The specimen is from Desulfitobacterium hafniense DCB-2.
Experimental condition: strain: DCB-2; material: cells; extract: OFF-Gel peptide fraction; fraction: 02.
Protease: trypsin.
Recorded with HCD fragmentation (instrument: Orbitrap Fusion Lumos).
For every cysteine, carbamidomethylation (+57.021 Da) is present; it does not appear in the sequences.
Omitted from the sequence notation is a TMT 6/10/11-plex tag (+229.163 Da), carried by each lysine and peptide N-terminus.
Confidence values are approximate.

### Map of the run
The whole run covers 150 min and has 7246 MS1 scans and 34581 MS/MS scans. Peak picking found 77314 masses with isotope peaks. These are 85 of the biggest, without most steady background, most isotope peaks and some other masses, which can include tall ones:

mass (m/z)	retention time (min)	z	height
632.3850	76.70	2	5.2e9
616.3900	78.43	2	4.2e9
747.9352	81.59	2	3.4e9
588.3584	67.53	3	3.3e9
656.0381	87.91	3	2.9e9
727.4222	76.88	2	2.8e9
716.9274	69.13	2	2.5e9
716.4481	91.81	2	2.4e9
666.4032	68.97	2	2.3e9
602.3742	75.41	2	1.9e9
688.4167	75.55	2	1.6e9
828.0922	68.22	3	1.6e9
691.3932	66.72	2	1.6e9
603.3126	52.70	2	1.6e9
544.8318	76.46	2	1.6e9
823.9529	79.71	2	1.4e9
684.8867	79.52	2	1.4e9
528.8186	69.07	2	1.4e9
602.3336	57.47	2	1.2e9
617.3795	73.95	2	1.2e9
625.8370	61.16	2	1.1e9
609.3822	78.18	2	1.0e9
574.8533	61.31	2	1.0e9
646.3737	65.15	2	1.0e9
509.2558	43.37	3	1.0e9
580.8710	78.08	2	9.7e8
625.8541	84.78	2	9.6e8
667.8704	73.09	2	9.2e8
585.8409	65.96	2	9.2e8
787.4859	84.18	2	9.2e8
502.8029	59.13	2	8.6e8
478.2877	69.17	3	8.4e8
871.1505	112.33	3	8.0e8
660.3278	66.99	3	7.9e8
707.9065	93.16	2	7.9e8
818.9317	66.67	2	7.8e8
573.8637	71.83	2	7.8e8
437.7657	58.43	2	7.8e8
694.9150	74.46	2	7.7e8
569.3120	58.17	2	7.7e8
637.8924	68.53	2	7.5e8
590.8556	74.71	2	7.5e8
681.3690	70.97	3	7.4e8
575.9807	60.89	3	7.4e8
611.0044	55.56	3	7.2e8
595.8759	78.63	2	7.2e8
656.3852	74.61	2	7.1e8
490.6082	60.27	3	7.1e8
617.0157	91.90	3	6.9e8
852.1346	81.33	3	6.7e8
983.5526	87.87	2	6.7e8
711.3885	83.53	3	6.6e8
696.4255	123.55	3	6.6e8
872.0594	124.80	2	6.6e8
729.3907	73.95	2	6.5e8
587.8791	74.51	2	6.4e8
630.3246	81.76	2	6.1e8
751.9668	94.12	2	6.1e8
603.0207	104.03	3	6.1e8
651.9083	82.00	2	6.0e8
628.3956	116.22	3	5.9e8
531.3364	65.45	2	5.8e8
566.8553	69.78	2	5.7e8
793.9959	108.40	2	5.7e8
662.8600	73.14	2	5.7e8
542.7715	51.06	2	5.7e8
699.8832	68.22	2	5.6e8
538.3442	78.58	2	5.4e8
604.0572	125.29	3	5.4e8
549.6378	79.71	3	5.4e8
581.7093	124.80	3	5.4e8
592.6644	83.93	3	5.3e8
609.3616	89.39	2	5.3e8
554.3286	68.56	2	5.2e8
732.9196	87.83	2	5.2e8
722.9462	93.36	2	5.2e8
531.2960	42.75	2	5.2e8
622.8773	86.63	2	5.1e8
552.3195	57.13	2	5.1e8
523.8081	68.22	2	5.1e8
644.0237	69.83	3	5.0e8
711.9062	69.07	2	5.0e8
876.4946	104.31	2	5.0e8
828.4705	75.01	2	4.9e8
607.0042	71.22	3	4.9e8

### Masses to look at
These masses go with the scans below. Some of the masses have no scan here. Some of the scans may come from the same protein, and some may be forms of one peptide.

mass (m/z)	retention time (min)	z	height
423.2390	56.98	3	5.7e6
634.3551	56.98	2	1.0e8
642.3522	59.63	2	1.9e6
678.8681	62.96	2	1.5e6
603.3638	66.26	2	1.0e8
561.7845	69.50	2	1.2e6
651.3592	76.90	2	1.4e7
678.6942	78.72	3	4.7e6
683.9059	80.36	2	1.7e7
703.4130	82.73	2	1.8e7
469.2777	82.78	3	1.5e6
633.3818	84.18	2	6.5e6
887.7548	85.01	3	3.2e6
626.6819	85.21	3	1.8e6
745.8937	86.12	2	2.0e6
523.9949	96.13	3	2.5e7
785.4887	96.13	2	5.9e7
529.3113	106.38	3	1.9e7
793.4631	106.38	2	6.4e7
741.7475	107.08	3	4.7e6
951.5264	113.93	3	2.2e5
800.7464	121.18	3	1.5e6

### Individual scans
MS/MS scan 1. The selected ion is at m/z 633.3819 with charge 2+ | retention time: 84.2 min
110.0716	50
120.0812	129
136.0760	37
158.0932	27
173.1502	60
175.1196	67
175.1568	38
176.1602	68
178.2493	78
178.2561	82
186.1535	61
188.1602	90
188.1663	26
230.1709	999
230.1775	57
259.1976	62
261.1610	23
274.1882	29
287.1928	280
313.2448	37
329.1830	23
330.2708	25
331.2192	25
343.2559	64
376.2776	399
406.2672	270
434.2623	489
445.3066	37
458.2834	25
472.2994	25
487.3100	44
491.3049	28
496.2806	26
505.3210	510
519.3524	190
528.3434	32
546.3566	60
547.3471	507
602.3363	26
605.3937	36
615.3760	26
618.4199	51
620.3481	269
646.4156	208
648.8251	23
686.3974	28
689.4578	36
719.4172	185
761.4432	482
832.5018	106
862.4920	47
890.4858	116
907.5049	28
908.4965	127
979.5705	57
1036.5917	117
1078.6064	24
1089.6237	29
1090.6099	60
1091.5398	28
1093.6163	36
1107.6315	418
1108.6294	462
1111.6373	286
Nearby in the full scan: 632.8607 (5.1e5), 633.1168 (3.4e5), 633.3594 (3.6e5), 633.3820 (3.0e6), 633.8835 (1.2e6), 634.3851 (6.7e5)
What it could be:
1. GFLVDEK (0.99)
From: Isoleucine--tRNA ligase (ileS, B8FT35)
Peak annotations:
110.0716	50	n/a
120.0812	129	imm(F)
136.0760	37	n/a
158.0932	27	n/a
173.1502	60	n/a
175.1196	67	n/a
175.1568	38	n/a
176.1602	68	n/a
178.2493	78	n/a
178.2561	82	n/a
186.1535	61	n/a
188.1602	90	n/a
188.1663	26	n/a
230.1709	999	whole tag
230.1775	57	n/a
259.1976	62	a1
261.1610	23	int FL
274.1882	29	n/a
287.1928	280	b1
313.2448	37	n/a
329.1830	23	n/a
330.2708	25	n/a
331.2192	25	n/a
343.2559	64	n/a
376.2776	399	y1
406.2672	270	a2
434.2623	489	b2
445.3066	37	n/a
458.2834	25	n/a
472.2994	25	n/a
487.3100	44	y2-H2O
491.3049	28	n/a
496.2806	26	n/a
505.3210	510	y2
519.3524	190	a3
528.3434	32	n/a
546.3566	60	n/a
547.3471	507	b3
602.3363	26	y3-H2O
605.3937	36	n/a
615.3760	26	n/a
618.4199	51	a4
620.3481	269	y3
646.4156	208	b4
648.8251	23	n/a
686.3974	28	n/a
689.4578	36	n/a
719.4172	185	y4
761.4432	482	b5
832.5018	106	y5
862.4920	47	a6
890.4858	116	b6
907.5049	28	n/a
908.4965	127	n/a
979.5705	57	y6
1036.5917	117	n/a
1078.6064	24	n/a
1089.6237	29	n/a
1090.6099	60	n/a
1091.5398	28	n/a
1093.6163	36	n/a
1107.6315	418	n/a
1108.6294	462	n/a
1111.6373	286	n/a

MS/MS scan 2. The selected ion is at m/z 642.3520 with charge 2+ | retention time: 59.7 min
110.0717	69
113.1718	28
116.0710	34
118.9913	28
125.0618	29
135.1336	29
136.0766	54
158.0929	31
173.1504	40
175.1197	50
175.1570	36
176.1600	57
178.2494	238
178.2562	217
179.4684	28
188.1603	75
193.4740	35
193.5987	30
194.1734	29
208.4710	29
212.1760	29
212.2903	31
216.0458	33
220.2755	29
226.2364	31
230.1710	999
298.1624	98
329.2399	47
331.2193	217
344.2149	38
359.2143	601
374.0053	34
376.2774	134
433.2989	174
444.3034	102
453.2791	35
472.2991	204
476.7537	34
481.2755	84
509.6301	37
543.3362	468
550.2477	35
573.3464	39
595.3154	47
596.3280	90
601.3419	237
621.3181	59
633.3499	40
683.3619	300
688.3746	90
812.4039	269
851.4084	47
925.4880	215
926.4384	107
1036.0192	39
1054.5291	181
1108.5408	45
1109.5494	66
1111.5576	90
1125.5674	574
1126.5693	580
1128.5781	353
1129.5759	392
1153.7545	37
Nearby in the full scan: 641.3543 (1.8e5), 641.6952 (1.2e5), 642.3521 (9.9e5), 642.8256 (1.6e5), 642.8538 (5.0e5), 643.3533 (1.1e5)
What it could be:
1. EIESM[+31.9898]GK (0.90)
From: Phosphoglycerate kinase (pgk, B8FXW2)
Peak annotations:
110.0717	69	n/a
113.1718	28	n/a
116.0710	34	n/a
118.9913	28	n/a
125.0618	29	n/a
135.1336	29	n/a
136.0766	54	n/a
158.0929	31	n/a
173.1504	40	n/a
175.1197	50	n/a
175.1570	36	n/a
176.1600	57	n/a
178.2494	238	n/a
178.2562	217	n/a
179.4684	28	n/a
188.1603	75	n/a
193.4740	35	n/a
193.5987	30	n/a
194.1734	29	n/a
208.4710	29	n/a
212.1760	29	n/a
212.2903	31	n/a
216.0458	33	n/a
220.2755	29	n/a
226.2364	31	n/a
230.1710	999	whole tag
298.1624	98	n/a
329.2399	47	n/a
331.2193	217	a1
344.2149	38	n/a
359.2143	601	b1
374.0053	34	n/a
376.2774	134	y1
433.2989	174	y2
444.3034	102	a2
453.2791	35	n/a
472.2991	204	b2
476.7537	34	n/a
481.2755	84	n/a
509.6301	37	n/a
543.3362	468	n/a
550.2477	35	n/a
573.3464	39	a3
595.3154	47	n/a
596.3280	90	y3
601.3419	237	b3
621.3181	59	n/a
633.3499	40	p-H2O++
683.3619	300	y4
688.3746	90	b4
812.4039	269	y5
851.4084	47	b5
925.4880	215	y6
926.4384	107	n/a
1036.0192	39	n/a
1054.5291	181	n/a
1108.5408	45	n/a
1109.5494	66	n/a
1111.5576	90	n/a
1125.5674	574	n/a
1126.5693	580	n/a
1128.5781	353	n/a
1129.5759	392	n/a
1153.7545	37	n/a

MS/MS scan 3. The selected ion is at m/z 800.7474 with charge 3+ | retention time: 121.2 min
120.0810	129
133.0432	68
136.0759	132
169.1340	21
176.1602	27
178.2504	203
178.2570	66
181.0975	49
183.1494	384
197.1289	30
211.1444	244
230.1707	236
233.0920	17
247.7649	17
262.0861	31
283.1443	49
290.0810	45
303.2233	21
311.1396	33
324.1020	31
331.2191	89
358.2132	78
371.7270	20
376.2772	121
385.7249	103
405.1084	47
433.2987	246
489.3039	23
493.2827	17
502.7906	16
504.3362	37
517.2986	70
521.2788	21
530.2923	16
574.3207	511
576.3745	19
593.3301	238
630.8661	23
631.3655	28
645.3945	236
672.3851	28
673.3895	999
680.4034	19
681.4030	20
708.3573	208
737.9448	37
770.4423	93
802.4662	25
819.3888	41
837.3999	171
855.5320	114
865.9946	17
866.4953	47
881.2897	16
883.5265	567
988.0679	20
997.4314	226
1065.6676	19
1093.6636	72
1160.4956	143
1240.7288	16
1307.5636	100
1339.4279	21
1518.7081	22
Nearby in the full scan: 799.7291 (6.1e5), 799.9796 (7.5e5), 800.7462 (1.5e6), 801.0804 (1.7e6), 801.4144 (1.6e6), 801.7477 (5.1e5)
What it could be:
1. TWGVPIPIFYCEDCGK (0.99)
From: Isoleucine--tRNA ligase (ileS, B8FT35)
Peak annotations:
120.0810	129	imm(F)
133.0432	68	imm(C(cam))
136.0759	132	imm(Y)
169.1340	21	int VP-CO
176.1602	27	n/a
178.2504	203	n/a
178.2570	66	n/a
181.0975	49	n/a
183.1494	384	int PI-CO
197.1289	30	int VP
211.1444	244	int PI
230.1707	236	whole tag
233.0920	17	n/a
247.7649	17	n/a
262.0861	31	int CE-CO
283.1443	49	int FY-CO
290.0810	45	int CE
303.2233	21	a1
311.1396	33	int FY
324.1020	31	int YC
331.2191	89	b1
358.2132	78	int PIF
371.7270	20	n/a
376.2772	121	y1
385.7249	103	n/a
405.1084	47	int CED
433.2987	246	y2
489.3039	23	a2
493.2827	17	n/a
502.7906	16	n/a
504.3362	37	n/a
517.2986	70	b2
521.2788	21	int PIFY
530.2923	16	n/a
574.3207	511	b3
576.3745	19	n/a
593.3301	238	y3
630.8661	23	n/a
631.3655	28	n/a
645.3945	236	a4
672.3851	28	n/a
673.3895	999	b4
680.4034	19	n/a
681.4030	20	n/a
708.3573	208	y4
737.9448	37	n/a
770.4423	93	b5
802.4662	25	n/a
819.3888	41	y5-H2O
837.3999	171	y5
855.5320	114	a6
865.9946	17	n/a
866.4953	47	n/a
881.2897	16	n/a
883.5265	567	b6
988.0679	20	n/a
997.4314	226	y6
1065.6676	19	a8
1093.6636	72	b8
1160.4956	143	y7
1240.7288	16	b9
1307.5636	100	y8
1339.4279	21	n/a
1518.7081	22	n/a

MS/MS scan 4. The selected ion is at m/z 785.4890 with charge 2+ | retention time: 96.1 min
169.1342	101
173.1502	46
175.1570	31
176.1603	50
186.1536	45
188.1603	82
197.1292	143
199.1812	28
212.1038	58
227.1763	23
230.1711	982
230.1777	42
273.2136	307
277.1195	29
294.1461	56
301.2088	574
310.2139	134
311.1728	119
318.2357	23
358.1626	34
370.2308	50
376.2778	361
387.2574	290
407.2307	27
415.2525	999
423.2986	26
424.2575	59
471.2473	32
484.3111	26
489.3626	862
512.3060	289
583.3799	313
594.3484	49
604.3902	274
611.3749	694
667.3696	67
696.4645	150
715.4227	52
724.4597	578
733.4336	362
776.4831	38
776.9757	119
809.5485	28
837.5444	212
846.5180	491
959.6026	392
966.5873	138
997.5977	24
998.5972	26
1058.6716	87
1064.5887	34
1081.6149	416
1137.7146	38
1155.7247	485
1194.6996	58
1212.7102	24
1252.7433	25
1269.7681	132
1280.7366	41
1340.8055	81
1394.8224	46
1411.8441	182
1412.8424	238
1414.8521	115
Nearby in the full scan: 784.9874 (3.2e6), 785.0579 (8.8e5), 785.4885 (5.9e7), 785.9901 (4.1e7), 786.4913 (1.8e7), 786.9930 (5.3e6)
What it could be:
1. ANPVIIEDLK (0.99)
From: Isoleucine--tRNA ligase (ileS, B8FT35)
Peak annotations:
169.1342	101	int PV-CO
173.1502	46	n/a
175.1570	31	n/a
176.1603	50	n/a
186.1536	45	n/a
188.1603	82	n/a
197.1292	143	int PV
199.1812	28	int II-CO
212.1038	58	int NP
227.1763	23	int II
230.1711	982	whole tag
230.1777	42	n/a
273.2136	307	a1
277.1195	29	n/a
294.1461	56	n/a
301.2088	574	b1
310.2139	134	int PVI
311.1728	119	int NPV
318.2357	23	n/a
358.1626	34	int IED
370.2308	50	n/a
376.2778	361	y1
387.2574	290	a2
407.2307	27	n/a
415.2525	999	b2
423.2986	26	int PVII
424.2575	59	int NPVI
471.2473	32	int IIED
484.3111	26	a3
489.3626	862	y2
512.3060	289	b3
583.3799	313	a4
594.3484	49	b4-NH3
604.3902	274	y3
611.3749	694	b4
667.3696	67	int PVIIED
696.4645	150	a5
715.4227	52	y4-H2O
724.4597	578	b5
733.4336	362	y4
776.4831	38	p-H2O++
776.9757	119	p-NH3++
809.5485	28	a6
837.5444	212	b6
846.5180	491	y5
959.6026	392	y6
966.5873	138	b7
997.5977	24	n/a
998.5972	26	n/a
1058.6716	87	y7
1064.5887	34	b8-NH3
1081.6149	416	b8
1137.7146	38	y8-H2O
1155.7247	485	y8
1194.6996	58	b9
1212.7102	24	n/a
1252.7433	25	y9-NH3
1269.7681	132	y9
1280.7366	41	n/a
1340.8055	81	n/a
1394.8224	46	n/a
1411.8441	182	n/a
1412.8424	238	n/a
1414.8521	115	n/a

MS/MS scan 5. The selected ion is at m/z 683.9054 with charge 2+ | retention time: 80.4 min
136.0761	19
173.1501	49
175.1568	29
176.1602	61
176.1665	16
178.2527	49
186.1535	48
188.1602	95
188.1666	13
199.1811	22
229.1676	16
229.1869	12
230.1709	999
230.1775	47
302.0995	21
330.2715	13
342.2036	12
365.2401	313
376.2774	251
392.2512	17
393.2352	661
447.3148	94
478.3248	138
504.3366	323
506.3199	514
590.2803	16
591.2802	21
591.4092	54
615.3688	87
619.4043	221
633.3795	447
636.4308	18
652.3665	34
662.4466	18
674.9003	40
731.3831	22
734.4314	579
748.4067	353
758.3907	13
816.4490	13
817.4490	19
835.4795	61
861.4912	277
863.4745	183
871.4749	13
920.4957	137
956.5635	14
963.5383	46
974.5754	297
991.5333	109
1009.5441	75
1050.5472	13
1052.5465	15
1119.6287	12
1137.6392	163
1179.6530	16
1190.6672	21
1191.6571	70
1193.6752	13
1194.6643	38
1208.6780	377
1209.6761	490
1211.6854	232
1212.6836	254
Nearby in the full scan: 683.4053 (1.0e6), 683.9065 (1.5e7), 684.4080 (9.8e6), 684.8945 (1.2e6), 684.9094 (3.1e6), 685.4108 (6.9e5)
What it could be:
1. YLIDEGAK (0.99)
From: Phosphoglycerate kinase (pgk, B8FXW2)
Peak annotations:
136.0761	19	imm(Y)
173.1501	49	n/a
175.1568	29	n/a
176.1602	61	n/a
176.1665	16	n/a
178.2527	49	n/a
186.1535	48	n/a
188.1602	95	n/a
188.1666	13	n/a
199.1811	22	n/a
229.1676	16	n/a
229.1869	12	n/a
230.1709	999	whole tag
230.1775	47	n/a
302.0995	21	int DEG
330.2715	13	n/a
342.2036	12	int LID
365.2401	313	a1
376.2774	251	y1
392.2512	17	n/a
393.2352	661	b1
447.3148	94	y2
478.3248	138	a2
504.3366	323	y3
506.3199	514	b2
590.2803	16	n/a
591.2802	21	n/a
591.4092	54	a3
615.3688	87	y4-H2O
619.4043	221	b3
633.3795	447	y4
636.4308	18	n/a
652.3665	34	n/a
662.4466	18	n/a
674.9003	40	p-H2O++
731.3831	22	y5-NH3
734.4314	579	b4
748.4067	353	y5
758.3907	13	n/a
816.4490	13	n/a
817.4490	19	n/a
835.4795	61	a5
861.4912	277	y6
863.4745	183	b5
871.4749	13	n/a
920.4957	137	b6
956.5635	14	y7-H2O
963.5383	46	a7
974.5754	297	y7
991.5333	109	b7
1009.5441	75	n/a
1050.5472	13	n/a
1052.5465	15	n/a
1119.6287	12	n/a
1137.6392	163	n/a
1179.6530	16	n/a
1190.6672	21	n/a
1191.6571	70	n/a
1193.6752	13	n/a
1194.6643	38	n/a
1208.6780	377	n/a
1209.6761	490	n/a
1211.6854	232	n/a
1212.6836	254	n/a

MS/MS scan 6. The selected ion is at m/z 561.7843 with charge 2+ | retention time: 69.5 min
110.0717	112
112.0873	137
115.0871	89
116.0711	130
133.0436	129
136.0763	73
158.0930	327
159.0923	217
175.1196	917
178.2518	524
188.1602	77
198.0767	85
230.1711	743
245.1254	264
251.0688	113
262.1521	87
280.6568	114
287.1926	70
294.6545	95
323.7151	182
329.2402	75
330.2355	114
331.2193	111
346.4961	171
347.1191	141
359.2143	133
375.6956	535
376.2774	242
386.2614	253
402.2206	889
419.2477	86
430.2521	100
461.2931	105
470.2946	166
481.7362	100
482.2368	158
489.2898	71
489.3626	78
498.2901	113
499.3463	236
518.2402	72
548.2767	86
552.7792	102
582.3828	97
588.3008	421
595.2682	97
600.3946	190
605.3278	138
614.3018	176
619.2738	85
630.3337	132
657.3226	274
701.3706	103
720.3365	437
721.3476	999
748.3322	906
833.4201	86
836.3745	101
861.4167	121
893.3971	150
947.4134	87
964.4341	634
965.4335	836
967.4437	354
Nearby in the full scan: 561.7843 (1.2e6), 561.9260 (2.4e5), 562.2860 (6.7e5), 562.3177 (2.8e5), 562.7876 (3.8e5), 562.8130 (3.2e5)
What it could be:
1. GDWCISR (0.99)
From: Isoleucine--tRNA ligase (ileS, B8FT35)
Peak annotations:
110.0717	112	n/a
112.0873	137	imm(R-NH3)
115.0871	89	n/a
116.0711	130	n/a
133.0436	129	imm(C(cam))
136.0763	73	n/a
158.0930	327	y1-NH3
159.0923	217	imm(W)
175.1196	917	y1
178.2518	524	n/a
188.1602	77	n/a
198.0767	85	n/a
230.1711	743	whole tag
245.1254	264	y2-NH3
251.0688	113	n/a
262.1521	87	y2
280.6568	114	n/a
287.1926	70	b1
294.6545	95	n/a
323.7151	182	n/a
329.2402	75	n/a
330.2355	114	n/a
331.2193	111	n/a
346.4961	171	n/a
347.1191	141	n/a
359.2143	133	n/a
375.6956	535	n/a
376.2774	242	n/a
386.2614	253	n/a
402.2206	889	b2
419.2477	86	n/a
430.2521	100	n/a
461.2931	105	n/a
470.2946	166	n/a
481.7362	100	n/a
482.2368	158	n/a
489.2898	71	n/a
489.3626	78	n/a
498.2901	113	n/a
499.3463	236	n/a
518.2402	72	y4-NH3
548.2767	86	n/a
552.7792	102	p-H2O++
582.3828	97	n/a
588.3008	421	b3
595.2682	97	n/a
600.3946	190	n/a
605.3278	138	n/a
614.3018	176	n/a
619.2738	85	n/a
630.3337	132	n/a
657.3226	274	n/a
701.3706	103	n/a
720.3365	437	a4
721.3476	999	y5
748.3322	906	b4
833.4201	86	a5
836.3745	101	y6
861.4167	121	b5
893.3971	150	n/a
947.4134	87	n/a
964.4341	634	n/a
965.4335	836	n/a
967.4437	354	n/a

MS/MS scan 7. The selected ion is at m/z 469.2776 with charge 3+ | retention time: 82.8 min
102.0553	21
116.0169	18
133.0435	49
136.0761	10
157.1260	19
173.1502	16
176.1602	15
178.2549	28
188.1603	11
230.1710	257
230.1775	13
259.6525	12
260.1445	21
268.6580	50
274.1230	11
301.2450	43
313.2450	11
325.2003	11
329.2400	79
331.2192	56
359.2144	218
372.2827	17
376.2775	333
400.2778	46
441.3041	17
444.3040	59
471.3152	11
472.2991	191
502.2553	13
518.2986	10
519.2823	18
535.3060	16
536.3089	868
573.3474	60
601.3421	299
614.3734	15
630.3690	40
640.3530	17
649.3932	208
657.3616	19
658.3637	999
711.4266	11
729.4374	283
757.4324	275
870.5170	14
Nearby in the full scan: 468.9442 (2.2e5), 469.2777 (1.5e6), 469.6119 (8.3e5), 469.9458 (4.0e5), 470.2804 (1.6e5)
What it could be:
1. ELEGVICK (0.99)
From: Isoleucine--tRNA ligase (ileS, B8FT35)
Peak annotations:
102.0553	21	imm(E)
116.0169	18	n/a
133.0435	49	imm(C(cam))
136.0761	10	n/a
157.1260	19	n/a
173.1502	16	n/a
176.1602	15	n/a
178.2549	28	n/a
188.1603	11	n/a
230.1710	257	whole tag
230.1775	13	n/a
259.6525	12	n/a
260.1445	21	y2-NH3++
268.6580	50	y2++
274.1230	11	int IC
301.2450	43	n/a
313.2450	11	n/a
325.2003	11	y3++
329.2400	79	n/a
331.2192	56	a1
359.2144	218	b1
372.2827	17	n/a
376.2775	333	y1
400.2778	46	n/a
441.3041	17	n/a
444.3040	59	a2
471.3152	11	n/a
472.2991	191	b2
502.2553	13	n/a
518.2986	10	y2-H2O
519.2823	18	y2-NH3
535.3060	16	n/a
536.3089	868	y2
573.3474	60	a3
601.3421	299	b3
614.3734	15	n/a
630.3690	40	a4
640.3530	17	b4-H2O
649.3932	208	y3
657.3616	19	n/a
658.3637	999	b4
711.4266	11	n/a
729.4374	283	a5
757.4324	275	b5
870.5170	14	b6

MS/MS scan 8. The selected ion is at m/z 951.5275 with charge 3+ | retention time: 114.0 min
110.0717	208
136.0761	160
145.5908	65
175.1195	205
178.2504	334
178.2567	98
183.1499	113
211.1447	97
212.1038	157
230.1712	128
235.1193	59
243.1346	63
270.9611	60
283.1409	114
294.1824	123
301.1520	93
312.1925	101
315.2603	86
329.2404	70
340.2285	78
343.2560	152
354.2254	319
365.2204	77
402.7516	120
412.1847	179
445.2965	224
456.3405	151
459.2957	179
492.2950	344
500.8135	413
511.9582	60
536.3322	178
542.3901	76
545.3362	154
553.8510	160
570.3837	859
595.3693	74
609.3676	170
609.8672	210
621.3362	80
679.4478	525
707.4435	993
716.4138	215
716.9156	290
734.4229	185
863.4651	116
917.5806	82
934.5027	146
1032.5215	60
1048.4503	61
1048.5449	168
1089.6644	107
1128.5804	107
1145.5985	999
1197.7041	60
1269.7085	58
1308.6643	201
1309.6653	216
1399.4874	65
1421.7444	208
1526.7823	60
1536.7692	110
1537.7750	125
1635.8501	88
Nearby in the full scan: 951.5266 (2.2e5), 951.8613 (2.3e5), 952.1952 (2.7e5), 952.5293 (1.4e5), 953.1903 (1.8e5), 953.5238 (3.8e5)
What it could be:
1. LINHPLTAQVDLYPNAELEGFLR (0.99)
From: Isoleucine--tRNA ligase (ileS, B8FT35)
Peak annotations:
110.0717	208	imm(H)
136.0761	160	imm(Y)
145.5908	65	n/a
175.1195	205	y1
178.2504	334	n/a
178.2567	98	n/a
183.1499	113	int PL-CO
211.1447	97	int PL
212.1038	157	int PN
230.1712	128	whole tag
235.1193	59	int HP
243.1346	63	int EL
270.9611	60	n/a
283.1409	114	int PNA
294.1824	123	int PLT-H2O
301.1520	93	int TAQ
312.1925	101	int PLT
315.2603	86	a1
329.2404	70	n/a
340.2285	78	n/a
343.2560	152	b1
354.2254	319	b4++
365.2204	77	n/a
402.7516	120	b5++
412.1847	179	int PNAE
445.2965	224	n/a
456.3405	151	b2
459.2957	179	b6++
492.2950	344	y4
500.8135	413	b7-H2O++
511.9582	60	n/a
536.3322	178	b8-H2O++
542.3901	76	a3
545.3362	154	b8++
553.8510	160	n/a
570.3837	859	b3
595.3693	74	n/a
609.3676	170	b9++
609.8672	210	b9++ M+1
621.3362	80	y5
679.4478	525	a4
707.4435	993	b4
716.4138	215	b11++
716.9156	290	b11++ M+1
734.4229	185	y6
863.4651	116	y7
917.5806	82	b6
934.5027	146	y8
1032.5215	60	n/a
1048.4503	61	n/a
1048.5449	168	y9
1089.6644	107	b8
1128.5804	107	y10-NH3
1145.5985	999	y10
1197.7041	60	n/a
1269.7085	58	n/a
1308.6643	201	y11
1309.6653	216	y11 M+1
1399.4874	65	n/a
1421.7444	208	y12
1526.7823	60	n/a
1536.7692	110	y13
1537.7750	125	y13 M+1
1635.8501	88	y14

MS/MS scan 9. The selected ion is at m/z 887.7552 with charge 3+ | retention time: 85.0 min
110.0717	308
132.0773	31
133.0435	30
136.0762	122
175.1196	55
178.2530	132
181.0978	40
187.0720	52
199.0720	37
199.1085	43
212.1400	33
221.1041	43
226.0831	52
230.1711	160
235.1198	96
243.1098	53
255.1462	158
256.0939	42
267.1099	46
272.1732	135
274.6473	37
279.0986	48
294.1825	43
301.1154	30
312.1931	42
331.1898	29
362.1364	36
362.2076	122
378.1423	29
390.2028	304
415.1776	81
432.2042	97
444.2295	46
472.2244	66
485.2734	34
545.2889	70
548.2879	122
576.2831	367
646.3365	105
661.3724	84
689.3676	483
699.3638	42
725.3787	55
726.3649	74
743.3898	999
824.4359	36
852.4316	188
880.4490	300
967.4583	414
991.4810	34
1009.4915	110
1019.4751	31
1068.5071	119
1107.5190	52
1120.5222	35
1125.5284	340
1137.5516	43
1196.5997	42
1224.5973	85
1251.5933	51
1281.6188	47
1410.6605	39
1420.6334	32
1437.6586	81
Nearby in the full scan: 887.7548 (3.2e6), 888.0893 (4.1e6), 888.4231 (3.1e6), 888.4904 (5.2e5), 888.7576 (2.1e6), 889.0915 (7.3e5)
What it could be:
1. CWIYDTGVGENQEHPTLCPR (0.99)
From: Isoleucine--tRNA ligase (ileS, B8FT35)
Peak annotations:
110.0717	308	imm(H)
132.0773	31	n/a
133.0435	30	imm(C(cam))
136.0762	122	imm(Y)
175.1196	55	y1
178.2530	132	n/a
181.0978	40	int PT-H2O
187.0720	52	int GE
199.0720	37	n/a
199.1085	43	int PT
212.1400	33	n/a
221.1041	43	n/a
226.0831	52	n/a
230.1711	160	whole tag
235.1198	96	int HP
243.1098	53	int NQ
255.1462	158	y2-NH3
256.0939	42	n/a
267.1099	46	int EH
272.1732	135	y2
274.6473	37	n/a
279.0986	48	int YD
294.1825	43	int PTL-H2O
301.1154	30	int GEN
312.1931	42	int PTL
331.1898	29	n/a
362.1364	36	n/a
362.2076	122	a1
378.1423	29	n/a
390.2028	304	b1
415.1776	81	y3-NH3
432.2042	97	y3
444.2295	46	n/a
472.2244	66	int PTLC
485.2734	34	n/a
545.2889	70	y4
548.2879	122	a2
576.2831	367	b2
646.3365	105	y5
661.3724	84	a3
689.3676	483	b3
699.3638	42	n/a
725.3787	55	y6-H2O
726.3649	74	y6-NH3
743.3898	999	y6
824.4359	36	a4
852.4316	188	b4
880.4490	300	y7
967.4583	414	b5
991.4810	34	y8-H2O
1009.4915	110	y8
1019.4751	31	n/a
1068.5071	119	b6
1107.5190	52	b7-H2O
1120.5222	35	y9-NH3
1125.5284	340	b7
1137.5516	43	y9
1196.5997	42	a8
1224.5973	85	b8
1251.5933	51	y10
1281.6188	47	b9
1410.6605	39	b10
1420.6334	32	y12-NH3
1437.6586	81	y12

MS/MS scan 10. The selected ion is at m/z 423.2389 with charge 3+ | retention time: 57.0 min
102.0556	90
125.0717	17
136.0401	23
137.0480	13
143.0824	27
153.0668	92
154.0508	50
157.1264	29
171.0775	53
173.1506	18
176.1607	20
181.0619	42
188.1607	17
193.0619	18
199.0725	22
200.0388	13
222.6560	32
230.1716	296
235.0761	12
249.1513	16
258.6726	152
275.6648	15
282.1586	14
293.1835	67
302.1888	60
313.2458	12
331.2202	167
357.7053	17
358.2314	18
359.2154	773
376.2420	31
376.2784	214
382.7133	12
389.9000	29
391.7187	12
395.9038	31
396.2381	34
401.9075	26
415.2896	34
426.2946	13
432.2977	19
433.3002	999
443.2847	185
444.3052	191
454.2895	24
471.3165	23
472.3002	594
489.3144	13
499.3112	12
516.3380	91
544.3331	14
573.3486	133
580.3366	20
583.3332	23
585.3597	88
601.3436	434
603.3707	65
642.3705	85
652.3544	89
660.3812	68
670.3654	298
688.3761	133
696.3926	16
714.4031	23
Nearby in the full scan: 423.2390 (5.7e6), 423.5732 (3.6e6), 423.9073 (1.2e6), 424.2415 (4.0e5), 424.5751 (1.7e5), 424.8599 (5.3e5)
Against scan 2, this peptide measures about 15.99 Da lighter. Recurring here: scan 2's b1, b2, b3, b4, y1 and y2. Moved by the same mass: scan 2's y3 to 580.3366.
What it could be:
1. EIESM[+15.9949]GK (0.99)
From: Phosphoglycerate kinase (pgk, B8FXW2)
Peak annotations:
102.0556	90	imm(E)
125.0717	17	n/a
136.0401	23	n/a
137.0480	13	n/a
143.0824	27	n/a
153.0668	92	n/a
154.0508	50	n/a
157.1264	29	n/a
171.0775	53	n/a
173.1506	18	n/a
176.1607	20	n/a
181.0619	42	n/a
188.1607	17	n/a
193.0619	18	n/a
199.0725	22	n/a
200.0388	13	n/a
222.6560	32	n/a
230.1716	296	whole tag
235.0761	12	int SM[+15.9949]
249.1513	16	n/a
258.6726	152	n/a
275.6648	15	n/a
282.1586	14	y3-NH3++
293.1835	67	n/a
302.1888	60	n/a
313.2458	12	n/a
331.2202	167	a1
357.7053	17	n/a
358.2314	18	n/a
359.2154	773	b1
376.2420	31	n/a
376.2784	214	y1
382.7133	12	n/a
389.9000	29	n/a
391.7187	12	n/a
395.9038	31	n/a
396.2381	34	n/a
401.9075	26	p-CH4SO+++
415.2896	34	y2-H2O
426.2946	13	n/a
432.2977	19	n/a
433.3002	999	y2
443.2847	185	n/a
444.3052	191	a2
454.2895	24	b2-H2O
471.3165	23	n/a
472.3002	594	b2
489.3144	13	n/a
499.3112	12	n/a
516.3380	91	y3-CH4SO
544.3331	14	n/a
573.3486	133	a3
580.3366	20	y3
583.3332	23	b3-H2O
585.3597	88	n/a
601.3436	434	b3
603.3707	65	y4-CH4SO
642.3705	85	n/a
652.3544	89	n/a
660.3812	68	a4
670.3654	298	b4-H2O
688.3761	133	b4
696.3926	16	n/a
714.4031	23	n/a

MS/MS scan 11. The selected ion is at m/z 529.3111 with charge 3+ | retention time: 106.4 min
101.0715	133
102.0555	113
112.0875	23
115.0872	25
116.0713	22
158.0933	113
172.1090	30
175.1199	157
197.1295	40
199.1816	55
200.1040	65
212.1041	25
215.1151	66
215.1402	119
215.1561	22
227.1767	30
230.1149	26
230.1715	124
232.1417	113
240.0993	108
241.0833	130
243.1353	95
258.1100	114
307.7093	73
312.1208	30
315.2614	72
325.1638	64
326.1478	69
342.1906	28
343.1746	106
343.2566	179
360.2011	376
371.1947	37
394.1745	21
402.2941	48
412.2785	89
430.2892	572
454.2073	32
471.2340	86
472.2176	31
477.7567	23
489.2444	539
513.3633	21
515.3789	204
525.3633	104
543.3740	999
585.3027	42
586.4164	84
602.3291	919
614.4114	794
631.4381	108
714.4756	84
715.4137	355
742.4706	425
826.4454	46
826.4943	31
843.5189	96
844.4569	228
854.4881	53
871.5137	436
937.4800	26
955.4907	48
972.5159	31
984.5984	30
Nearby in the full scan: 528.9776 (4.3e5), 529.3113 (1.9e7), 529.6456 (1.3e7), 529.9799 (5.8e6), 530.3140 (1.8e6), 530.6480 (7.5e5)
What it could be:
1. LSLAQEILEQGR (0.99)
From: Phosphoglycerate kinase (pgk, B8FXW2)
Peak annotations:
101.0715	133	imm(Q)
102.0555	113	imm(E)
112.0875	23	imm(R-NH3)
115.0872	25	n/a
116.0713	22	n/a
158.0933	113	y1-NH3
172.1090	30	int AQ-CO
175.1199	157	y1
197.1295	40	n/a
199.1816	55	int IL-CO
200.1040	65	int AQ
212.1041	25	n/a
215.1151	66	y2-NH3
215.1402	119	int EI-CO
215.1561	22	n/a
227.1767	30	int IL
230.1149	26	int QE-CO
230.1715	124	whole tag
232.1417	113	y2
240.0993	108	int QE-H2O
241.0833	130	n/a
243.1353	95	int EI
258.1100	114	int QE
307.7093	73	n/a
312.1208	30	n/a
315.2614	72	a1
325.1638	64	n/a
326.1478	69	n/a
342.1906	28	y3-H2O
343.1746	106	y3-NH3
343.2566	179	b1
360.2011	376	y3
371.1947	37	int QEI
394.1745	21	n/a
402.2941	48	a2
412.2785	89	b2-H2O
430.2892	572	b2
454.2073	32	n/a
471.2340	86	y4-H2O
472.2176	31	y4-NH3
477.7567	23	y8-H2O++
489.2444	539	y4
513.3633	21	n/a
515.3789	204	a3
525.3633	104	b3-H2O
543.3740	999	b3
585.3027	42	y5-NH3
586.4164	84	a4
602.3291	919	y5
614.4114	794	b4
631.4381	108	n/a
714.4756	84	a5
715.4137	355	y6
742.4706	425	b5
826.4454	46	y7-H2O
826.4943	31	n/a
843.5189	96	a6
844.4569	228	y7
854.4881	53	b6-NH3
871.5137	436	b6
937.4800	26	n/a
955.4907	48	y8-NH3
972.5159	31	y8
984.5984	30	b7

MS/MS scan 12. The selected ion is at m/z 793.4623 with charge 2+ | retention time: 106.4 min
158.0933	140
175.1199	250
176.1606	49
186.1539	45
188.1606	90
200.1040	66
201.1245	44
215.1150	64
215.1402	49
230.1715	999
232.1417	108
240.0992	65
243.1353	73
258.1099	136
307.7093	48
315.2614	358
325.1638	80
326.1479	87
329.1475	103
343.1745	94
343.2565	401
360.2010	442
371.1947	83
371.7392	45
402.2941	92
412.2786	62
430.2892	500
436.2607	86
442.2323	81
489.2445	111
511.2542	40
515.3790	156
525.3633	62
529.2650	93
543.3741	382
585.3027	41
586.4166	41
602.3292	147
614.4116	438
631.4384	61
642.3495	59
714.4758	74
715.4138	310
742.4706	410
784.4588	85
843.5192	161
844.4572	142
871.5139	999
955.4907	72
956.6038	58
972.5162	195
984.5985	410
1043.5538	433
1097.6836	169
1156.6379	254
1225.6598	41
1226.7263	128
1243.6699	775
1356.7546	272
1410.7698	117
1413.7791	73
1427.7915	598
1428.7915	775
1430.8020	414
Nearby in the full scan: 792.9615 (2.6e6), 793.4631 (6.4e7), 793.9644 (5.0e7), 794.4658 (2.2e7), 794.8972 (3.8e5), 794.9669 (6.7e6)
The same neutral mass as scan 11, in a different charge state and at about the same time. Recurring here: scan 11's y1, y2, y3, y4, y5, y6, y7 and y8.
What it could be:
1. LSLAQEILEQGR (0.99)
From: Phosphoglycerate kinase (pgk, B8FXW2)
Peak annotations:
158.0933	140	y1-NH3
175.1199	250	y1
176.1606	49	n/a
186.1539	45	n/a
188.1606	90	n/a
200.1040	66	int AQ
201.1245	44	int SL
215.1150	64	y2-NH3
215.1402	49	int EI-CO
230.1715	999	whole tag
232.1417	108	y2
240.0992	65	int QE-H2O
243.1353	73	int EI
258.1099	136	int QE
307.7093	48	n/a
315.2614	358	a1
325.1638	80	n/a
326.1479	87	n/a
329.1475	103	int AQE
343.1745	94	y3-NH3
343.2565	401	b1
360.2010	442	y3
371.1947	83	int QEI
371.7392	45	n/a
402.2941	92	a2
412.2786	62	b2-H2O
430.2892	500	b2
436.2607	86	n/a
442.2323	81	int LAQE
489.2445	111	y4
511.2542	40	n/a
515.3790	156	a3
525.3633	62	b3-H2O
529.2650	93	n/a
543.3741	382	b3
585.3027	41	y5-NH3
586.4166	41	a4
602.3292	147	y5
614.4116	438	b4
631.4384	61	n/a
642.3495	59	n/a
714.4758	74	a5
715.4138	310	y6
742.4706	410	b5
784.4588	85	p-H2O++
843.5192	161	a6
844.4572	142	y7
871.5139	999	b6
955.4907	72	y8-NH3
956.6038	58	a7
972.5162	195	y8
984.5985	410	b7
1043.5538	433	y9
1097.6836	169	b8
1156.6379	254	y10
1225.6598	41	y11-H2O
1226.7263	128	b9
1243.6699	775	y11
1356.7546	272	n/a
1410.7698	117	n/a
1413.7791	73	n/a
1427.7915	598	n/a
1428.7915	775	n/a
1430.8020	414	n/a

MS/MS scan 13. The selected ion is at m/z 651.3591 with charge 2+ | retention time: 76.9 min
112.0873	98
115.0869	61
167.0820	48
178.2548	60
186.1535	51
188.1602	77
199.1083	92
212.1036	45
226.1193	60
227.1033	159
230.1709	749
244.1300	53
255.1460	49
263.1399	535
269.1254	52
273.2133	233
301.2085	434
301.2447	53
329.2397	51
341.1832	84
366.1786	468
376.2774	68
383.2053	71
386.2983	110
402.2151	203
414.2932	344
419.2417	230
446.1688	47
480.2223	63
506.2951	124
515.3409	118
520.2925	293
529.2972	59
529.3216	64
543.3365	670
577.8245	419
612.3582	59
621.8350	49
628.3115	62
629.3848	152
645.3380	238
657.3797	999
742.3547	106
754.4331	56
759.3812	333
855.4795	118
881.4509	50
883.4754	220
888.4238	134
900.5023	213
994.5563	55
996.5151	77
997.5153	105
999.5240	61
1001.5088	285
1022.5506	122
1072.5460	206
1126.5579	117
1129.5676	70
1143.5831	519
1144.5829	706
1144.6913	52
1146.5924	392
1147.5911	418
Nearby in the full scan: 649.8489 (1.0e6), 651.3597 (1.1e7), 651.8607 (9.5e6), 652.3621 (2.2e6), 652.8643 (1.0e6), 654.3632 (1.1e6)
What it could be:
1. ALENPERPF (0.99)
From: Phosphoglycerate kinase (pgk, B8FXW2)
Peak annotations:
112.0873	98	imm(R-NH3)
115.0869	61	n/a
167.0820	48	n/a
178.2548	60	n/a
186.1535	51	n/a
188.1602	77	n/a
199.1083	92	int PE-CO
212.1036	45	int NP
226.1193	60	n/a
227.1033	159	int PE
230.1709	749	whole tag
244.1300	53	n/a
255.1460	49	n/a
263.1399	535	y2
269.1254	52	n/a
273.2133	233	a1
301.2085	434	b1
301.2447	53	n/a
329.2397	51	n/a
341.1832	84	n/a
366.1786	468	n/a
376.2774	68	n/a
383.2053	71	int PER
386.2983	110	a2
402.2151	203	y3-NH3
414.2932	344	b2
419.2417	230	y3
446.1688	47	n/a
480.2223	63	n/a
506.2951	124	n/a
515.3409	118	a3
520.2925	293	b7++
529.2972	59	n/a
529.3216	64	n/a
543.3365	670	b3
577.8245	419	n/a
612.3582	59	n/a
621.8350	49	n/a
628.3115	62	y5-NH3
629.3848	152	a4
645.3380	238	y5
657.3797	999	b4
742.3547	106	y6-NH3
754.4331	56	b5
759.3812	333	y6
855.4795	118	a6
881.4509	50	n/a
883.4754	220	b6
888.4238	134	y7
900.5023	213	n/a
994.5563	55	n/a
996.5151	77	n/a
997.5153	105	n/a
999.5240	61	n/a
1001.5088	285	y8
1022.5506	122	b7-NH3
1072.5460	206	n/a
1126.5579	117	n/a
1129.5676	70	n/a
1143.5831	519	n/a
1144.5829	706	n/a
1144.6913	52	n/a
1146.5924	392	n/a
1147.5911	418	n/a

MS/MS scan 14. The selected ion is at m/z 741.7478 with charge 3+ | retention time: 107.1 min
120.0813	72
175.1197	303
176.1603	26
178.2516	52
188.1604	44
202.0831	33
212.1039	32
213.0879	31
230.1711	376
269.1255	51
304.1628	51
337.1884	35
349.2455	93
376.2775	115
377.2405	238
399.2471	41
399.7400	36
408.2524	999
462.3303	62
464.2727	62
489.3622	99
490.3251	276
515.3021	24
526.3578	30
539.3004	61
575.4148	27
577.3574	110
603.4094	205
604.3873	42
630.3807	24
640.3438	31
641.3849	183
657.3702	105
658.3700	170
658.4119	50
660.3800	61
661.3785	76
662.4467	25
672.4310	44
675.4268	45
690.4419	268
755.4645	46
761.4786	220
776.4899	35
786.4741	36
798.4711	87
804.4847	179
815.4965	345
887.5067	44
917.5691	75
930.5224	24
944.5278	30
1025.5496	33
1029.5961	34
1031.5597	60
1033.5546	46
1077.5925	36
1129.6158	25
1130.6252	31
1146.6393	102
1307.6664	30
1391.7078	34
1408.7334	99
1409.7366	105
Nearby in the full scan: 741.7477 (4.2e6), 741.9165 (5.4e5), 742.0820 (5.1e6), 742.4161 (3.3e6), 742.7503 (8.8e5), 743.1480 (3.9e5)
What it could be:
1. FLLSNLNDFDPAKDR (0.99)
From: Isoleucine--tRNA ligase (ileS, B8FT35)
Peak annotations:
120.0813	72	imm(F)
175.1197	303	y1
176.1603	26	n/a
178.2516	52	n/a
188.1604	44	n/a
202.0831	33	int SN
212.1039	32	n/a
213.0879	31	int DP
230.1711	376	whole tag
269.1255	51	n/a
304.1628	51	n/a
337.1884	35	n/a
349.2455	93	a1
376.2775	115	n/a
377.2405	238	b1
399.2471	41	y5-H2O++
399.7400	36	y5-NH3++
408.2524	999	y5++
462.3303	62	a2
464.2727	62	n/a
489.3622	99	n/a
490.3251	276	b2
515.3021	24	n/a
526.3578	30	int PAK
539.3004	61	y7++
575.4148	27	a3
577.3574	110	n/a
603.4094	205	b3
604.3873	42	n/a
630.3807	24	y3-NH3
640.3438	31	n/a
641.3849	183	int DPAK
657.3702	105	n/a
658.3700	170	n/a
658.4119	50	n/a
660.3800	61	n/a
661.3785	76	n/a
662.4467	25	a4
672.4310	44	b4-H2O
675.4268	45	n/a
690.4419	268	b4
755.4645	46	n/a
761.4786	220	n/a
776.4899	35	a5
786.4741	36	b5-H2O
798.4711	87	y5-NH3
804.4847	179	b5
815.4965	345	y5
887.5067	44	n/a
917.5691	75	b6
930.5224	24	y6
944.5278	30	n/a
1025.5496	33	n/a
1029.5961	34	n/a
1031.5597	60	n/a
1033.5546	46	n/a
1077.5925	36	y7
1129.6158	25	b8-NH3
1130.6252	31	b8-NH3 M+1
1146.6393	102	b8
1307.6664	30	n/a
1391.7078	34	b10-NH3
1408.7334	99	b10
1409.7366	105	b10 M+1

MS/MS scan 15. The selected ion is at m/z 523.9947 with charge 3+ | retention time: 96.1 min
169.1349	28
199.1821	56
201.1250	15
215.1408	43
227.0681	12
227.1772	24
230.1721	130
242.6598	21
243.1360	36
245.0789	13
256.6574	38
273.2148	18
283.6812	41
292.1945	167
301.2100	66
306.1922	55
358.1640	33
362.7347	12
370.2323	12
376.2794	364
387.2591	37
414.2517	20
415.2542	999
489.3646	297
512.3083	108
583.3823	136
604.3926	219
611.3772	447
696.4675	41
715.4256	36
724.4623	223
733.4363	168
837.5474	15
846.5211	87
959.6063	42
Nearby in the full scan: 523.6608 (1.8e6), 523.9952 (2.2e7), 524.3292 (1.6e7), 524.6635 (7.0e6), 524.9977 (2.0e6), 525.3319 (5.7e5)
The same neutral mass as scan 4, in a different charge state and at about the same time. Recurring here: that scan's b5, b6, y1, y2, y3, y4, y5 and y6.
What it could be:
1. ANPVIIEDLK (0.99)
From: Isoleucine--tRNA ligase (ileS, B8FT35)
Peak annotations:
169.1349	28	n/a
199.1821	56	int II-CO
201.1250	15	n/a
215.1408	43	int IE-CO
227.0681	12	int ED-H2O
227.1772	24	int II
230.1721	130	whole tag
242.6598	21	n/a
243.1360	36	int IE
245.0789	13	int ED
256.6574	38	n/a
273.2148	18	a1
283.6812	41	n/a
292.1945	167	n/a
301.2100	66	b1
306.1922	55	n/a
358.1640	33	int IED
362.7347	12	n/a
370.2323	12	n/a
376.2794	364	y1
387.2591	37	a2
414.2517	20	n/a
415.2542	999	b2
489.3646	297	y2
512.3083	108	b3
583.3823	136	a4
604.3926	219	y3
611.3772	447	b4
696.4675	41	a5
715.4256	36	y4-H2O
724.4623	223	b5
733.4363	168	y4
837.5474	15	b6
846.5211	87	y5
959.6063	42	y6

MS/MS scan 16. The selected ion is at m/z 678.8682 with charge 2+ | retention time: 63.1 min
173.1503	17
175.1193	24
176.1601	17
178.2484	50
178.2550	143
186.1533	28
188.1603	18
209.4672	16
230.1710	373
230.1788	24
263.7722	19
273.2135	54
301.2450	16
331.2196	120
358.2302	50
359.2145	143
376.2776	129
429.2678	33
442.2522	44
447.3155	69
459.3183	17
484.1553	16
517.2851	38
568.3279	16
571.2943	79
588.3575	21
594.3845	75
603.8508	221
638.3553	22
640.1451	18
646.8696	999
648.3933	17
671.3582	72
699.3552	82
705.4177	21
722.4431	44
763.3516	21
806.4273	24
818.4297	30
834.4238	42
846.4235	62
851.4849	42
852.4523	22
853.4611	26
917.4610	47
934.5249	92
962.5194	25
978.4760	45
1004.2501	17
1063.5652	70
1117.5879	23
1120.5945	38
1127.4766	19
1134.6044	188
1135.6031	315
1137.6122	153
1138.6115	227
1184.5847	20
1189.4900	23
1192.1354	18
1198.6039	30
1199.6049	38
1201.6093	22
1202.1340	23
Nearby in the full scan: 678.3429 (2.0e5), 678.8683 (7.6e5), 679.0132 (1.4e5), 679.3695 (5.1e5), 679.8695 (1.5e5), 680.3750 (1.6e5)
What it could be:
1. EM[+15.9949]EQFAK (0.90)
From: Phosphoglycerate kinase (pgk, B8FXW2)
Peak annotations:
173.1503	17	n/a
175.1193	24	n/a
176.1601	17	n/a
178.2484	50	n/a
178.2550	143	n/a
186.1533	28	n/a
188.1603	18	n/a
209.4672	16	n/a
230.1710	373	whole tag
230.1788	24	n/a
263.7722	19	n/a
273.2135	54	n/a
301.2450	16	n/a
331.2196	120	a1
358.2302	50	n/a
359.2145	143	b1
376.2776	129	y1
429.2678	33	n/a
442.2522	44	b2-CH4SO
447.3155	69	y2
459.3183	17	n/a
484.1553	16	n/a
517.2851	38	n/a
568.3279	16	n/a
571.2943	79	b3-CH4SO
588.3575	21	n/a
594.3845	75	y3
603.8508	221	n/a
638.3553	22	n/a
640.1451	18	n/a
646.8696	999	p-CH4SO++
648.3933	17	n/a
671.3582	72	n/a
699.3552	82	b4-CH4SO
705.4177	21	y4-NH3
722.4431	44	y4
763.3516	21	b4
806.4273	24	n/a
818.4297	30	n/a
834.4238	42	n/a
846.4235	62	b5-CH4SO
851.4849	42	y5
852.4523	22	n/a
853.4611	26	n/a
917.4610	47	b6-CH4SO
934.5249	92	y6-CH4SO
962.5194	25	n/a
978.4760	45	n/a
1004.2501	17	n/a
1063.5652	70	n/a
1117.5879	23	n/a
1120.5945	38	n/a
1127.4766	19	n/a
1134.6044	188	n/a
1135.6031	315	n/a
1137.6122	153	n/a
1138.6115	227	n/a
1184.5847	20	n/a
1189.4900	23	n/a
1192.1354	18	n/a
1198.6039	30	n/a
1199.6049	38	n/a
1201.6093	22	n/a
1202.1340	23	n/a

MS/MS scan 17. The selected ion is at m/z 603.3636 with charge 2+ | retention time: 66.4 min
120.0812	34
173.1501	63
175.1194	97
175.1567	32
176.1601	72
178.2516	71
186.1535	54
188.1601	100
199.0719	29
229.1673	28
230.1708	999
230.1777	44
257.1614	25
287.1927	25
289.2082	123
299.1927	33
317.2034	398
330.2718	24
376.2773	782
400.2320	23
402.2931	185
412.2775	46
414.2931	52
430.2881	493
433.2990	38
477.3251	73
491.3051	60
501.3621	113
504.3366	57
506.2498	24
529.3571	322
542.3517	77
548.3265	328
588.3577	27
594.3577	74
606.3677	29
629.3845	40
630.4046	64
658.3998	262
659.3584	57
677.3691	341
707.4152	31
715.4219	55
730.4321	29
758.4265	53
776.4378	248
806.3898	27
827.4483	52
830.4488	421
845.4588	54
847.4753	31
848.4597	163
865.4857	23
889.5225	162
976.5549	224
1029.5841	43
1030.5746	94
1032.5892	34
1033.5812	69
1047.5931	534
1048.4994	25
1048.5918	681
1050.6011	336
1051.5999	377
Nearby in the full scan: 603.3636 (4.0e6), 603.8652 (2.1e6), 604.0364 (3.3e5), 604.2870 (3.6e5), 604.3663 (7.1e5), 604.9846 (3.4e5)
What it could be:
1. SLVEGDK (0.70)
2. SIVEGDK (0.25)
The I/L forms fit the peaks equally well.
From: Phosphoglycerate kinase (pgk, B8FXW2)
Peak annotations, assuming the first:
120.0812	34	n/a
173.1501	63	n/a
175.1194	97	n/a
175.1567	32	n/a
176.1601	72	n/a
178.2516	71	n/a
186.1535	54	n/a
188.1601	100	n/a
199.0719	29	n/a
229.1673	28	n/a
230.1708	999	whole tag
230.1777	44	n/a
257.1614	25	n/a
287.1927	25	n/a
289.2082	123	a1
299.1927	33	n/a
317.2034	398	b1
330.2718	24	n/a
376.2773	782	y1
400.2320	23	n/a
402.2931	185	a2
412.2775	46	b2-H2O
414.2931	52	n/a
430.2881	493	b2
433.2990	38	n/a
477.3251	73	n/a
491.3051	60	y2
501.3621	113	a3
504.3366	57	n/a
506.2498	24	n/a
529.3571	322	b3
542.3517	77	n/a
548.3265	328	y3
588.3577	27	n/a
594.3577	74	p-H2O++
606.3677	29	n/a
629.3845	40	n/a
630.4046	64	a4
658.3998	262	b4
659.3584	57	y4-H2O
677.3691	341	y4
707.4152	31	n/a
715.4219	55	b5
730.4321	29	n/a
758.4265	53	y5-H2O
776.4378	248	y5
806.3898	27	n/a
827.4483	52	n/a
830.4488	421	b6
845.4588	54	n/a
847.4753	31	n/a
848.4597	163	n/a
865.4857	23	n/a
889.5225	162	y6
976.5549	224	n/a
1029.5841	43	n/a
1030.5746	94	n/a
1032.5892	34	n/a
1033.5812	69	n/a
1047.5931	534	n/a
1048.4994	25	n/a
1048.5918	681	n/a
1050.6011	336	n/a
1051.5999	377	n/a

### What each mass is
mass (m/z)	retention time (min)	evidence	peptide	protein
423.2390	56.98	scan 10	EIESM[+15.9949]GK	pgk
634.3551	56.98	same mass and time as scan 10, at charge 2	EIESM[+15.9949]GK	pgk
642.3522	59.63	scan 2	EIESM[+31.9898]GK	pgk
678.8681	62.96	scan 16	EM[+15.9949]EQFAK	pgk
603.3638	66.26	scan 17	SLVEGDK (I or L uncertain)	pgk
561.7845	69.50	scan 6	GDWCISR	ileS
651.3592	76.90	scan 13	ALENPERPF	pgk
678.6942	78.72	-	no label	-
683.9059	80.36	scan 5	YLIDEGAK	pgk
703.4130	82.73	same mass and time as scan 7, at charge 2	ELEGVICK	ileS
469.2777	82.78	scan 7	ELEGVICK	ileS
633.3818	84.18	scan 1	GFLVDEK	ileS
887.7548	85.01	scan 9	CWIYDTGVGENQEHPTLCPR	ileS
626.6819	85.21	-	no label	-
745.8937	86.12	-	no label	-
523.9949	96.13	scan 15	ANPVIIEDLK	ileS
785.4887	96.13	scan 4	ANPVIIEDLK	ileS
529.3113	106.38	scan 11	LSLAQEILEQGR	pgk
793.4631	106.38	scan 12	LSLAQEILEQGR	pgk
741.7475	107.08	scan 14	FLLSNLNDFDPAKDR	ileS
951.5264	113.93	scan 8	LINHPLTAQVDLYPNAELEGFLR	ileS
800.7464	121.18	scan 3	TWGVPIPIFYCEDCGK	ileS

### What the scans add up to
- Scans 1, 3, 4, 6, 7, 8, 9, 14 and 15: 8 peptides of Isoleucine--tRNA ligase (ileS, B8FT35). These scans cover residues 291-298, 369-378, 448-454, 457-472, 585-591, 653-667, 822-844 and 895-914 of its 922 residues.
- Scans 2, 5, 10, 11, 12, 13, 16 and 17: 6 peptides of Phosphoglycerate kinase (pgk, B8FXW2). These scans cover residues 48-55, 176-191, 238-256 and 325-331 of its 395 residues.